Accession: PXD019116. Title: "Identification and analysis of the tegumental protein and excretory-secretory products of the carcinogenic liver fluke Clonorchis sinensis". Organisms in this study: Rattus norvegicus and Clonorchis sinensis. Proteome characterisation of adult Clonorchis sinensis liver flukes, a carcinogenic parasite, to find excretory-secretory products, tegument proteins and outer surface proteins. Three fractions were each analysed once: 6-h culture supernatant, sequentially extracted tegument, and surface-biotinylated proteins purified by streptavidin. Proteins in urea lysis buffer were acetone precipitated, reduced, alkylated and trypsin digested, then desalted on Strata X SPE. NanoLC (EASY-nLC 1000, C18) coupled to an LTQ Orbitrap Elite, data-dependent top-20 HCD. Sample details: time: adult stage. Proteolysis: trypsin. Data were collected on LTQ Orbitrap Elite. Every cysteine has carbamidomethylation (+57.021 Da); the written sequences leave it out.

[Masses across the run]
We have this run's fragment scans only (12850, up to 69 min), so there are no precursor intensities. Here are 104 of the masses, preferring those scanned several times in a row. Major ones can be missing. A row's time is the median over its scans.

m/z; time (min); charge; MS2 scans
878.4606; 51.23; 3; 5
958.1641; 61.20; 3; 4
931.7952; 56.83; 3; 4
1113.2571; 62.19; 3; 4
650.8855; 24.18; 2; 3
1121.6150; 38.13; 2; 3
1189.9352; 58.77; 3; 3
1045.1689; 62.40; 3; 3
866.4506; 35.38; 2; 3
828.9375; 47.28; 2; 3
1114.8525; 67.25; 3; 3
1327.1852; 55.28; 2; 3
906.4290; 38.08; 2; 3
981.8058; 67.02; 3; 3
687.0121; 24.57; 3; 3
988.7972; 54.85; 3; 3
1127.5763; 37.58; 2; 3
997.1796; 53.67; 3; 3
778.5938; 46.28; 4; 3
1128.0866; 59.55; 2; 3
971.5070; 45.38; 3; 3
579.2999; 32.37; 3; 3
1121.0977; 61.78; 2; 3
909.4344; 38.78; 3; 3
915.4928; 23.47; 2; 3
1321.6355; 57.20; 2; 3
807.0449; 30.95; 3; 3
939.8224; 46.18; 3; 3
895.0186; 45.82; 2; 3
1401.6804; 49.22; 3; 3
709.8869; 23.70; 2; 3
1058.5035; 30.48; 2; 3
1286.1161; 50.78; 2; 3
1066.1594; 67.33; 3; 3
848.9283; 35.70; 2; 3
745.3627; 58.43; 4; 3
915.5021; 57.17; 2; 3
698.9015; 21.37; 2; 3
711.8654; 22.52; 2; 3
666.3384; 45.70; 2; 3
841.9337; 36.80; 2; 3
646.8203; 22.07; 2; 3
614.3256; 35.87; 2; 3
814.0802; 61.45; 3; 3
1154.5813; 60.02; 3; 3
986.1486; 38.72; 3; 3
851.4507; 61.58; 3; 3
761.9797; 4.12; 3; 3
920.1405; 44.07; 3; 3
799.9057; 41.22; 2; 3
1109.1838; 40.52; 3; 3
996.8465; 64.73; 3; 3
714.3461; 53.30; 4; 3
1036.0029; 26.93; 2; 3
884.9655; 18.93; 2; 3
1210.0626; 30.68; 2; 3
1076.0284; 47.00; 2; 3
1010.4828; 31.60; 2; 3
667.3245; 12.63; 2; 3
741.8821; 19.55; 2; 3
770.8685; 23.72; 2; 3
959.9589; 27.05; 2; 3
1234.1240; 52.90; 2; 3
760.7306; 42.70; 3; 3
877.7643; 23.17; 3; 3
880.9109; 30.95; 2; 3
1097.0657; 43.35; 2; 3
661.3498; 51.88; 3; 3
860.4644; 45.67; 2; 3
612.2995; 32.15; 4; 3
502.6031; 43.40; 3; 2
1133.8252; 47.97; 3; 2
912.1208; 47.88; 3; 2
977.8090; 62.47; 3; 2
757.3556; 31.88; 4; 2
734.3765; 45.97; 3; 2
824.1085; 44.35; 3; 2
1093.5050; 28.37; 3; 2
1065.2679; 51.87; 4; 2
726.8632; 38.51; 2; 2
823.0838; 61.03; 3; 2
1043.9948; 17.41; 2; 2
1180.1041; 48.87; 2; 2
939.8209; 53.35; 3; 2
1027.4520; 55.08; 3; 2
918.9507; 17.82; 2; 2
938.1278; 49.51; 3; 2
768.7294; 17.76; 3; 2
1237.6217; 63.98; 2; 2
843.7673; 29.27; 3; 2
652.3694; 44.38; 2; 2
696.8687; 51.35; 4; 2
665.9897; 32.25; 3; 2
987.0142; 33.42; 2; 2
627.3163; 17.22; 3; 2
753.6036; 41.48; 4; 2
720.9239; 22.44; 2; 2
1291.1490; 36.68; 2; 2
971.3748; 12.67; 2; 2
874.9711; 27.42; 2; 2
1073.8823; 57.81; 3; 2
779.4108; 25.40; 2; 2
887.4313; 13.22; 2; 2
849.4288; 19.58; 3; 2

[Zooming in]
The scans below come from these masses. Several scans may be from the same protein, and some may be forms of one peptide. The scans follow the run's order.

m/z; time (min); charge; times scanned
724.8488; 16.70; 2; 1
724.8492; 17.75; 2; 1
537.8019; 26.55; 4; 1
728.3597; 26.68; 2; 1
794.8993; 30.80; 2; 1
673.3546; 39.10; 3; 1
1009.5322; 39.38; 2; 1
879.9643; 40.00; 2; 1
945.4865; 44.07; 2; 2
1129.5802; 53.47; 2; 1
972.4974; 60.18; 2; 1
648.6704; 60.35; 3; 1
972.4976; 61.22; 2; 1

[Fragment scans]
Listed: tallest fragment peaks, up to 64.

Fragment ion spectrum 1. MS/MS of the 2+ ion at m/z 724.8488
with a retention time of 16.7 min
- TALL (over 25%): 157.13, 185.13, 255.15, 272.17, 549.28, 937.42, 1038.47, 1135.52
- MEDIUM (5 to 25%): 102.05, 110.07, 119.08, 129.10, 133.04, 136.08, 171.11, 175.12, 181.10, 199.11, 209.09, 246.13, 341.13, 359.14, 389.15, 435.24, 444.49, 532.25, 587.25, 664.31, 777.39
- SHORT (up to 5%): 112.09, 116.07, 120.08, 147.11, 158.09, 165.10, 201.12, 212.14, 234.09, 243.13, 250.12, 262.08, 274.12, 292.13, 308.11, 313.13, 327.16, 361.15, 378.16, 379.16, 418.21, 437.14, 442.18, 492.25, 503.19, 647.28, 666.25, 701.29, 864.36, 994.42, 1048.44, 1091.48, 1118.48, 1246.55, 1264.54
Peaks accounted for: y1 +R at 175.12, y2 +P at 272.17, y3 +Y at 435.24, y4 +N at 549.28, y5 +D at 664.31, y6 +L at 777.39, y7 +C at 937.42, y8 +T at 1038.47, y9 +P at 1135.52, b2 +AL at 185.13, y1-NH3 at 158.09, y2-NH3 at 255.15, y3-NH3 at 418.21, y4-NH3 at 532.25, y5-NH3 at 647.28, y10-H2O at 1246.55, a2 at 157.13, internal PT-CO at 171.11, internal PT-H2O at 181.10, internal PT at 199.11, internal TC-CO at 234.09, internal LE at 243.13, internal CL-CO at 246.13, internal TC at 262.08, internal CL at 274.12, internal PTC-H2O at 341.13, internal PTC at 359.14, internal CLD at 389.15, internal PTCLDN at 701.29, immonium E at 102.05, immonium R-NH3 at 112.09, immonium C(cam) at 133.04, immonium Y at 136.08
Plausible peptides:
- ALEPTCLDNYPR	0.99
From: glutathione transferase (CSKR_110693, A0A8T1LZY7)

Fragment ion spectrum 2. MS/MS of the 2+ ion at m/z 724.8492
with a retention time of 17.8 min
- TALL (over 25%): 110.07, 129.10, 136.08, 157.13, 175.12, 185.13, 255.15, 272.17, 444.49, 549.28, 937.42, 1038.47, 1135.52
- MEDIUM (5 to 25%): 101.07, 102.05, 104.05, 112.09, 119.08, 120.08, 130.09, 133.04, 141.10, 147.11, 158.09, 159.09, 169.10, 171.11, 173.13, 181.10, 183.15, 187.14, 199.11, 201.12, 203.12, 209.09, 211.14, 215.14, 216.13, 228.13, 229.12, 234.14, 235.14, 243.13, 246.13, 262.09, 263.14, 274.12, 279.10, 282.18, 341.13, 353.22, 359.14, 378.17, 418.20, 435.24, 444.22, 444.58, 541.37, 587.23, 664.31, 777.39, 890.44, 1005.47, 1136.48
The same precursor as scan 1. The peaks in common include that scan's y2, y3, y4, y5, y6, y7, y8 and y9.
Peaks accounted for: y1 +R at 175.12, y2 +P at 272.17, y3 +Y at 435.24, y4 +N at 549.28, y5 +D at 664.31, y6 +L at 777.39, y7 +C at 937.42, y8 +T at 1038.47, y9 +P at 1135.52, b2 +AL at 185.13, y1-NH3 at 158.09, y2-NH3 at 255.15, a2 at 157.13, internal PT-CO at 171.11, internal PT-H2O at 181.10, internal PT at 199.11, internal LD-CO at 201.12, internal LE-CO at 215.14, internal LD at 229.12, internal LE at 243.13, internal CL-CO at 246.13, internal TC at 262.09, internal CL at 274.12, internal PTC-H2O at 341.13, internal PTC at 359.14, immonium E at 102.05, immonium R-NH3 at 112.09, immonium C(cam) at 133.04, immonium Y at 136.08
Plausible peptides:
- ALEPTCLDNYPR	0.99
From: glutathione transferase (CSKR_110693, A0A8T1LZY7)

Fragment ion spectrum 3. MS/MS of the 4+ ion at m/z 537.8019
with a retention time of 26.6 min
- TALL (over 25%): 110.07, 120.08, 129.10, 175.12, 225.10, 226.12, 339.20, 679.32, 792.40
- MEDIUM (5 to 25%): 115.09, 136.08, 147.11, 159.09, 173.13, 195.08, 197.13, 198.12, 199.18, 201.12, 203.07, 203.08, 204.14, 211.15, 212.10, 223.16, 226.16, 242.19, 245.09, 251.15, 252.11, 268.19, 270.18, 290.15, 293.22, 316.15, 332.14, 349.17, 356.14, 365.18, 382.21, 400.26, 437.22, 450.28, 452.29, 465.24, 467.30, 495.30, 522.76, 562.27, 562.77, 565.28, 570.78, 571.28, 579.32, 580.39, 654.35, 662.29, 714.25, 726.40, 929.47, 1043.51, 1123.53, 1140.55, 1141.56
Peaks accounted for: y1 +R at 175.12, y2 +D at 290.15, y3 +F at 437.22, y4 +Q at 565.28, y5 +N at 679.32, y6 +L at 792.40, y7 +H at 929.47, y7(2+) at 465.24, y8 +N at 1043.51, y9 +P at 1140.55, y9(2+) at 570.78, b2 +LK at 242.19, b4 +PQ at 467.30, b5 +L at 580.39, y5-NH3 at 662.29, y9-NH3 at 1123.53, y9-NH3(2+) at 562.27, b4-NH3 at 450.28, internal LSD at 316.15, internal PQL at 339.20, internal PNH at 349.17, internal PQLLSD at 654.35, immonium H at 110.07, immonium F at 120.08, y9-NH3(2+) iso1 at 562.77, y9(2+) iso1 at 571.28, y9 iso1 at 1141.56
Plausible peptides:
- LKPQLLSDLPNHLNQFDR	0.99
From: glutathione transferase (CSKR_110693, A0A8T1LZY7)

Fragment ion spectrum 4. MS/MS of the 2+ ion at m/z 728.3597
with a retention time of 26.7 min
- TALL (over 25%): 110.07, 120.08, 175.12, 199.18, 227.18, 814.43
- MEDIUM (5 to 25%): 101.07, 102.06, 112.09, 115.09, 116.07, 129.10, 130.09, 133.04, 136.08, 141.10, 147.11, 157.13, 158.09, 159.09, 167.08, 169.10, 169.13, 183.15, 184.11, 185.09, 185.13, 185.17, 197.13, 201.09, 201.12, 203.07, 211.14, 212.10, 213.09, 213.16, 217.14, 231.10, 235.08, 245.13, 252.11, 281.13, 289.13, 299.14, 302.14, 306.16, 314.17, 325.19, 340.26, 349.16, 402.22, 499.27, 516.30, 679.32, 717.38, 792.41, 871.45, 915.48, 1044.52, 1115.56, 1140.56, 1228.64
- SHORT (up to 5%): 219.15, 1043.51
Against scan 3, the neutral mass is about 692.47 Da lighter. The peaks in common include that scan's y1, y5, y6, y8 and y9.
Peaks accounted for: y1 +R at 175.12, y5 at 679.32, y6 +L at 792.41, y8 +NH at 1043.51, y9 +P at 1140.56, b2 +SD at 203.07, y1-NH3 at 158.09, internal LPN at 325.19, internal PNH at 349.16, immonium Q at 101.07, immonium H at 110.07, immonium R-NH3 at 112.09, immonium F at 120.08
Plausible peptides:
- SDLPNHLNQFDR	0.99
From: glutathione transferase (CSKR_110693, A0A8T1LZY7)

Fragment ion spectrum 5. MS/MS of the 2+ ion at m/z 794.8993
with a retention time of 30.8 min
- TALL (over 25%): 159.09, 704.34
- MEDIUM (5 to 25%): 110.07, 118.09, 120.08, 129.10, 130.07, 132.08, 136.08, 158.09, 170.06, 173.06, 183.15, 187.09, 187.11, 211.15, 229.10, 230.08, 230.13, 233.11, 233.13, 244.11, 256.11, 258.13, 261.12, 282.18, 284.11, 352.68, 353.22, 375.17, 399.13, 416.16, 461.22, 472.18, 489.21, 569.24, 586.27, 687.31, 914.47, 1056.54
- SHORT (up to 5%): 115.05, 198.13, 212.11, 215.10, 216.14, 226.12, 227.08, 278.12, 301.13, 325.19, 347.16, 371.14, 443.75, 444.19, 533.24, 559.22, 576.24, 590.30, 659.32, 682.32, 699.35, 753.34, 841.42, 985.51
Peaks accounted for: y1 +V at 118.09, y2 +D at 233.11, y4 +GG at 347.16, y5 +W at 533.24, b2 +KS at 216.14, b5 +PYN at 590.30, b6 +N at 704.34, b8 +PI at 914.47, b9 +A at 985.51, b10 +A at 1056.54, y2-H2O at 215.10, y6-H2O at 586.27, b2-H2O at 198.13, b6-NH3 at 687.31, internal GGD at 230.08, internal PIA at 282.18, internal WGG at 301.13, internal NPI at 325.19, internal PIAA at 353.22, internal PYN at 375.17, internal WGGD at 416.16, internal PYNN at 489.21, internal PYNNPI at 699.35, immonium Y at 136.08, immonium W at 159.09
Plausible peptides:
- KSPYNNPIAAWGGDV	0.99
From: glutathione transferase (CSKR_110693, A0A8T1LZY7)

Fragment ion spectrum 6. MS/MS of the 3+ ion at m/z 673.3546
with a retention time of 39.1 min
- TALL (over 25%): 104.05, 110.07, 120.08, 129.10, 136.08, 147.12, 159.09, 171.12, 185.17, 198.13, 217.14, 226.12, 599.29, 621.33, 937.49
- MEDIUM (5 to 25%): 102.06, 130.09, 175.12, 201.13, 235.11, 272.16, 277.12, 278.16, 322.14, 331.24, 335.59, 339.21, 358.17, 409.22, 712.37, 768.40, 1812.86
Peaks accounted for: y1 +K at 147.12, y2 +M at 278.16, y5 +SAY at 599.29, y6 +I at 712.37, y8 +PQ at 937.49, b5 at 621.33, b6 +F at 768.40, y1-H2O at 129.10, y1-NH3 at 130.09, internal PQ-CO at 198.13, internal IS at 201.13, internal PQ at 226.12, internal AY at 235.11, internal ISA at 272.16, internal FE at 277.12, internal SAY at 322.14, internal LPQ at 339.21, immonium E at 102.06, immonium M at 104.05, immonium F at 120.08, immonium Y at 136.08
Plausible peptides:
- KYLTDFEALPQISAYMK	0.90
From: glutathione transferase (CSKR_110693, A0A8T1LZY7)

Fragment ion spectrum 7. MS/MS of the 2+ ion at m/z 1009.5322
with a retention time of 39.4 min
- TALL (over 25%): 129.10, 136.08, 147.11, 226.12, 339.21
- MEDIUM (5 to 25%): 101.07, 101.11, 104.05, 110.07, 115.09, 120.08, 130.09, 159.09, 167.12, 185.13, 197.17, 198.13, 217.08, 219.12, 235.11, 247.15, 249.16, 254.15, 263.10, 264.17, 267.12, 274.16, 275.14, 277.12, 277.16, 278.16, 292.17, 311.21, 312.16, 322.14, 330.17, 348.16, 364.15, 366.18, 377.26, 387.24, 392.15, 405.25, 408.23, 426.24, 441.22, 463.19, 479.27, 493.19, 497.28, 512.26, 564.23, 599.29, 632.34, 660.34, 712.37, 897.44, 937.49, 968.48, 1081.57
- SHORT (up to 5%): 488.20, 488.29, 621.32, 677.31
Same neutral mass as scan 6, at another charge and at about the same time. The peaks in common include that scan's b5, y1, y2, y5, y6 and y8.
Peaks accounted for: y1 +K at 147.11, y2 +M at 278.16, y3 +Y at 441.22, y4 +A at 512.26, y5 +S at 599.29, y6 +I at 712.37, y8 +PQ at 937.49, b2 +KY at 292.17, b3 +L at 405.25, b5 +TD at 621.32, b7 +FE at 897.44, b8 +A at 968.48, b9 +L at 1081.57, y1-H2O at 129.10, y1-NH3 at 130.09, b2-H2O at 274.16, b2-NH3 at 275.14, b3-H2O at 387.24, b4-H2O at 488.29, a1 at 101.11, a2 at 264.17, a3 at 377.26, internal LTD-H2O at 312.16, internal SAY at 322.14, internal LTD at 330.17, internal LPQ at 339.21, internal FEA at 348.16, internal TDF at 364.15, internal DFE at 392.15, internal PQIS at 426.24, internal DFEA at 463.19, internal PQISA at 497.28, internal PQISAY at 660.34, immonium Q at 101.07, immonium M at 104.05, immonium F at 120.08, immonium Y at 136.08
Plausible peptides:
- KYLTDFEALPQISAYMK	0.99
From: glutathione transferase (CSKR_110693, A0A8T1LZY7)

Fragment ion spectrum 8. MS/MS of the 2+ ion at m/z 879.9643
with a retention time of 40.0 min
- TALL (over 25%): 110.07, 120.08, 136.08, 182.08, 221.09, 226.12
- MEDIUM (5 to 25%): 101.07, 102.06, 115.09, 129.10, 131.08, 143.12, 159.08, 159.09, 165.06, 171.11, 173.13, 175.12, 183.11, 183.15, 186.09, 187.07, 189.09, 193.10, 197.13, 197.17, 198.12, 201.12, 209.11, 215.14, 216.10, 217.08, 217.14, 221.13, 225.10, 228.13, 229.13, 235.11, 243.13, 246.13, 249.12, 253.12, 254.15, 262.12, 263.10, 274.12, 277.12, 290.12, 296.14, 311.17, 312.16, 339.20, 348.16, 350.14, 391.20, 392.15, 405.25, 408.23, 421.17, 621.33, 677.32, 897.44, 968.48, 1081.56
Compared with scan 7, the neutral mass is about 259.14 Da lighter. The peaks in common include that scan's b3, b5, b7, b8 and b9. Moved by the same mass: scan 7's y3 to 182.08 (y1 here), y4 to 253.12 (y2 here).
Peaks accounted for: y1 +Y at 182.08, y2 +A at 253.12, b3 +KYL at 405.25, b5 +TD at 621.33, b7 +FE at 897.44, b8 +A at 968.48, b9 +L at 1081.56, y2-H2O at 235.11, internal LPQ at 339.20, internal FEA at 348.16, internal DFE at 392.15, immonium Q at 101.07, immonium E at 102.06, immonium F at 120.08, immonium Y at 136.08
Plausible peptides:
- KYLTDFEALPQISAY	0.90
From: glutathione transferase (CSKR_110693, A0A8T1LZY7)

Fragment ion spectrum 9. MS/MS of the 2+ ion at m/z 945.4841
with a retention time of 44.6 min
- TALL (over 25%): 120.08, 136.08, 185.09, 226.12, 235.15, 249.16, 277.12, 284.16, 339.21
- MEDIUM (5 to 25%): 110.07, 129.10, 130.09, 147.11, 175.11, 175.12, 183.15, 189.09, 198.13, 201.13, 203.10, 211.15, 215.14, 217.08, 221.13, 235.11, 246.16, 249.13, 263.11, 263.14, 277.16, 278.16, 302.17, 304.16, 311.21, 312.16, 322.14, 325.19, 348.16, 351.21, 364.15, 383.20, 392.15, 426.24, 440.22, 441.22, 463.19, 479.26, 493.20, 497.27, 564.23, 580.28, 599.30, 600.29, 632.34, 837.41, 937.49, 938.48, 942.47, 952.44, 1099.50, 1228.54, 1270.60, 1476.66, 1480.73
Against scan 6, this peptide measures about 128.09 Da lighter. The peaks in common include scan 6's y1, y2, y5 and y8.
Peaks accounted for: y1 +K at 147.11, y2 +M at 278.16, y3 +Y at 441.22, y5 +SA at 599.30, y8 +PQI at 937.49, b2 +YL at 277.16, y1-H2O at 129.10, y1-NH3 at 130.09, a2 at 249.16, internal SAY at 322.14, internal LPQ at 339.21, internal FEA at 348.16, internal TDF at 364.15, internal DFE at 392.15, internal PQIS at 426.24, internal DFEA at 463.19, internal PQISA at 497.27, immonium F at 120.08, immonium Y at 136.08
Plausible peptides:
- YLTDFEALPQISAYMK	0.85
From: glutathione transferase (CSKR_110693, A0A8T1LZY7)

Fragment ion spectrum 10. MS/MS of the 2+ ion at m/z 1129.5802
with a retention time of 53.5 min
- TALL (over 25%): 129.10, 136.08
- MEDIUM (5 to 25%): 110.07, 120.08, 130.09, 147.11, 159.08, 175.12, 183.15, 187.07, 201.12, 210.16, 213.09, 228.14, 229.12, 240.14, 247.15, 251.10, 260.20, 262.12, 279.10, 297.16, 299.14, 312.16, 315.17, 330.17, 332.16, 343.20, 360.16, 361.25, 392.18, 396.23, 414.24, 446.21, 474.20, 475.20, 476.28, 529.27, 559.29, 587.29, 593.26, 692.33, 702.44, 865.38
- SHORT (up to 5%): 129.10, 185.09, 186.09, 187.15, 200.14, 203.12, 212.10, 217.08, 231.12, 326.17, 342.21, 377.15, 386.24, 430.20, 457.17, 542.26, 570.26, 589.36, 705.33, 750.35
Peaks accounted for: y1 +K at 147.11, y2 +L at 260.20, y3 +T at 361.25, y4 +D at 476.28, y5 +L at 589.36, y6 +L at 702.44, b2 +GE at 187.07, b3 +K at 315.17, b4 +V at 414.24, b5 +D at 529.27, b6 +Y at 692.33, y1-H2O at 129.10, y1-NH3 at 130.09, b3-H2O at 297.16, b4-H2O at 396.23, a2 at 159.08, a4 at 386.24, internal LDT-H2O at 312.16, internal LDT at 330.17, internal DLL at 342.21, internal PDF at 360.16, internal DFN at 377.15, internal LYD at 392.18, internal PDFN at 474.20, internal PDFNL at 587.29, internal PDFNLY at 750.35, immonium F at 120.08, immonium Y at 136.08
Plausible peptides:
- GEKVDYPDFNLYDLLDTLK	0.99
From: glutathione transferase (CSKR_110693, A0A8T1LZY7)

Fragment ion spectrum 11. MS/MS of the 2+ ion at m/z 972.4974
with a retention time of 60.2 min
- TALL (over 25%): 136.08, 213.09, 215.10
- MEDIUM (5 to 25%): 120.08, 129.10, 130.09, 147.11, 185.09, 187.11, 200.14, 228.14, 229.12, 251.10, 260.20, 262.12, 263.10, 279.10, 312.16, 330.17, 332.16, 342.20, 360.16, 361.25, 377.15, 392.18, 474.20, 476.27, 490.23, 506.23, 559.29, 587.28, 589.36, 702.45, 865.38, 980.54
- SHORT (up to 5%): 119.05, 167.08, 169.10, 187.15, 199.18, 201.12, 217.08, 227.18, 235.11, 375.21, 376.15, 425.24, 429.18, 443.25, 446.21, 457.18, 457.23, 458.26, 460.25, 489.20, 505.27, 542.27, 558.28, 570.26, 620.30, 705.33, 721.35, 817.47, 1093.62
Relative to scan 10, this peptide measures about 314.17 Da lighter. The peaks in common include that scan's y1, y2, y3, y4, y5 and y6. Moved by the same mass: that scan's b5 to 215.10 (b2 here).
Peaks accounted for: y1 +K at 147.11, y2 +L at 260.20, y3 +T at 361.25, y4 +D at 476.27, y5 +L at 589.36, y6 +L at 702.45, y7 +D at 817.47, y8 +Y at 980.54, y9 +L at 1093.62, b2 +VD at 215.10, y1-H2O at 129.10, y1-NH3 at 130.09, y4-H2O at 458.26, b3-H2O at 360.16, a2 at 187.11, internal PD-CO at 185.09, internal LL-CO at 199.18, internal NL-CO at 200.14, internal DL-CO at 201.12, internal PD at 213.09, internal DT at 217.08, internal LL at 227.18, internal NL at 228.14, internal DL at 229.12, internal DF-CO at 235.11, internal DY-CO at 251.10, internal FN at 262.12, internal DF at 263.10, internal DY at 279.10, internal LDT-H2O at 312.16, internal LDT at 330.17, internal DLL at 342.20, internal FNL at 375.21, internal DYP at 376.15, internal DFN at 377.15, internal LYD at 392.18, internal LLDT at 443.25, internal DLLD at 457.23, internal PDFN at 474.20, internal DFNL at 490.23, internal LYDL at 505.27, internal NLYD at 506.23, internal PDFNL at 587.28, immonium F at 120.08, immonium Y at 136.08
Plausible peptides:
- VDYPDFNLYDLLDTLK	0.99
From: glutathione transferase (CSKR_110693, A0A8T1LZY7)

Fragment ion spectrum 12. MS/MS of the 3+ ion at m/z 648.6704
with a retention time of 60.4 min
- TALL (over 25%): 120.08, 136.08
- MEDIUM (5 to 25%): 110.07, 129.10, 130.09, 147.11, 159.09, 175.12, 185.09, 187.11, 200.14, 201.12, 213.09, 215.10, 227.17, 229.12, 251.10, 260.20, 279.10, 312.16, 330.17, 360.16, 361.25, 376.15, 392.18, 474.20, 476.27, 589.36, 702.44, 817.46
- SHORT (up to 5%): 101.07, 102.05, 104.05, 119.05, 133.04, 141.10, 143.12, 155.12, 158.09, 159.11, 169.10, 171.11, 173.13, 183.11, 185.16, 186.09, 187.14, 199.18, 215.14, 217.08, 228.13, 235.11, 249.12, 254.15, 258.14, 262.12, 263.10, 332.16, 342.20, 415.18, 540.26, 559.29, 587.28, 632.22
The same neutral mass as scan 11, at another charge and at about the same time. The peaks in common include scan 11's b2, y1, y2, y3, y4, y5, y6 and y7.
Peaks accounted for: y1 +K at 147.11, y2 +L at 260.20, y3 +T at 361.25, y4 +D at 476.27, y5 +L at 589.36, y6 +L at 702.44, y7 +D at 817.46, b2 +VD at 215.10, y1-H2O at 129.10, y1-NH3 at 130.09, b3-H2O at 360.16, a2 at 187.11, internal PD-CO at 185.09, internal TL-CO at 187.14, internal LL-CO at 199.18, internal NL-CO at 200.14, internal DL-CO at 201.12, internal PD at 213.09, internal TL at 215.14, internal DT at 217.08, internal LL at 227.17, internal NL at 228.13, internal DL at 229.12, internal DF-CO at 235.11, internal DY-CO at 251.10, internal FN at 262.12, internal DF at 263.10, internal DY at 279.10, internal LDT-H2O at 312.16, internal LDT at 330.17, internal DLL at 342.20, internal DYP at 376.15, internal LYD at 392.18, internal PDFN at 474.20, immonium F at 120.08, immonium Y at 136.08
Plausible peptides:
- VDYPDFNLYDLLDTLK	0.99
From: glutathione transferase (CSKR_110693, A0A8T1LZY7)

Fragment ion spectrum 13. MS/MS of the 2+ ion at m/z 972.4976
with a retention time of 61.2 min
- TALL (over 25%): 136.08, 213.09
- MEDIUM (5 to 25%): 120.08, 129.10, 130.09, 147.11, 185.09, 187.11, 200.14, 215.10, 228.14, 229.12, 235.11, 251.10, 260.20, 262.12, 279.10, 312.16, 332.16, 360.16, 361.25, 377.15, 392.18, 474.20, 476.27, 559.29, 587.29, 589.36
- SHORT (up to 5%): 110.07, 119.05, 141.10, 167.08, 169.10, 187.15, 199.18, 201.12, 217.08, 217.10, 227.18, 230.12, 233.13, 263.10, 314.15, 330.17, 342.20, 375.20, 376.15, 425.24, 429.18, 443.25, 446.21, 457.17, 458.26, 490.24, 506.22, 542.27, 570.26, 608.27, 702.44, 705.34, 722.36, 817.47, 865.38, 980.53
Same precursor as scan 11. Recurring here: that scan's y1, y2, y3, y4, y5, y6, y7 and y8.
Peaks accounted for: y1 +K at 147.11, y2 +L at 260.20, y3 +T at 361.25, y4 +D at 476.27, y5 +L at 589.36, y6 +L at 702.44, y7 +D at 817.47, y8 +Y at 980.53, b2 +VD at 215.10, y1-H2O at 129.10, y1-NH3 at 130.09, y4-H2O at 458.26, b3-H2O at 360.16, a2 at 187.11, internal PD-CO at 185.09, internal LL-CO at 199.18, internal NL-CO at 200.14, internal DL-CO at 201.12, internal PD at 213.09, internal DT at 217.08, internal LL at 227.18, internal NL at 228.14, internal DL at 229.12, internal DF-CO at 235.11, internal DY-CO at 251.10, internal FN at 262.12, internal DF at 263.10, internal DY at 279.10, internal LDT-H2O at 312.16, internal LDT at 330.17, internal DLL at 342.20, internal FNL at 375.20, internal DYP at 376.15, internal DFN at 377.15, internal LYD at 392.18, internal LLDT at 443.25, internal PDFN at 474.20, internal DFNL at 490.24, internal PDFNL at 587.29, immonium F at 120.08, immonium Y at 136.08
Plausible peptides:
- VDYPDFNLYDLLDTLK	0.99
From: glutathione transferase (CSKR_110693, A0A8T1LZY7)

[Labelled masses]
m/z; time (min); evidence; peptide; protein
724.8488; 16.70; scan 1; ALEPTCLDNYPR; glutathione transferase (A0A8T1LZY7)
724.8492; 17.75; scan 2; ALEPTCLDNYPR; glutathione transferase (A0A8T1LZY7)
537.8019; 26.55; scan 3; LKPQLLSDLPNHLNQFDR; glutathione transferase (A0A8T1LZY7)
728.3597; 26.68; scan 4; SDLPNHLNQFDR; glutathione transferase (A0A8T1LZY7)
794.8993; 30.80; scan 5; KSPYNNPIAAWGGDV; glutathione transferase (A0A8T1LZY7)
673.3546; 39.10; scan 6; KYLTDFEALPQISAYMK; glutathione transferase (A0A8T1LZY7)
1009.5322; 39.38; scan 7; KYLTDFEALPQISAYMK; glutathione transferase (A0A8T1LZY7)
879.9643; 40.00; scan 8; KYLTDFEALPQISAY; glutathione transferase (A0A8T1LZY7)
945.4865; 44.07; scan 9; YLTDFEALPQISAYMK; glutathione transferase (A0A8T1LZY7)
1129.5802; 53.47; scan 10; GEKVDYPDFNLYDLLDTLK; glutathione transferase (A0A8T1LZY7)
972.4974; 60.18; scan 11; VDYPDFNLYDLLDTLK; glutathione transferase (A0A8T1LZY7)
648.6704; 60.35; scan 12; VDYPDFNLYDLLDTLK; glutathione transferase (A0A8T1LZY7)
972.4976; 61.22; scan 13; VDYPDFNLYDLLDTLK; glutathione transferase (A0A8T1LZY7)

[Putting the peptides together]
- Scans 1, 2, 3, 4, 5, 6, 7, 8, 9, 10, 11, 12 and 13: 9 peptides of glutathione transferase (CSKR_110693, A0A8T1LZY7). These scans cover residues 123-140, 150-180, 183-199 and 205-219 of its 219 residues.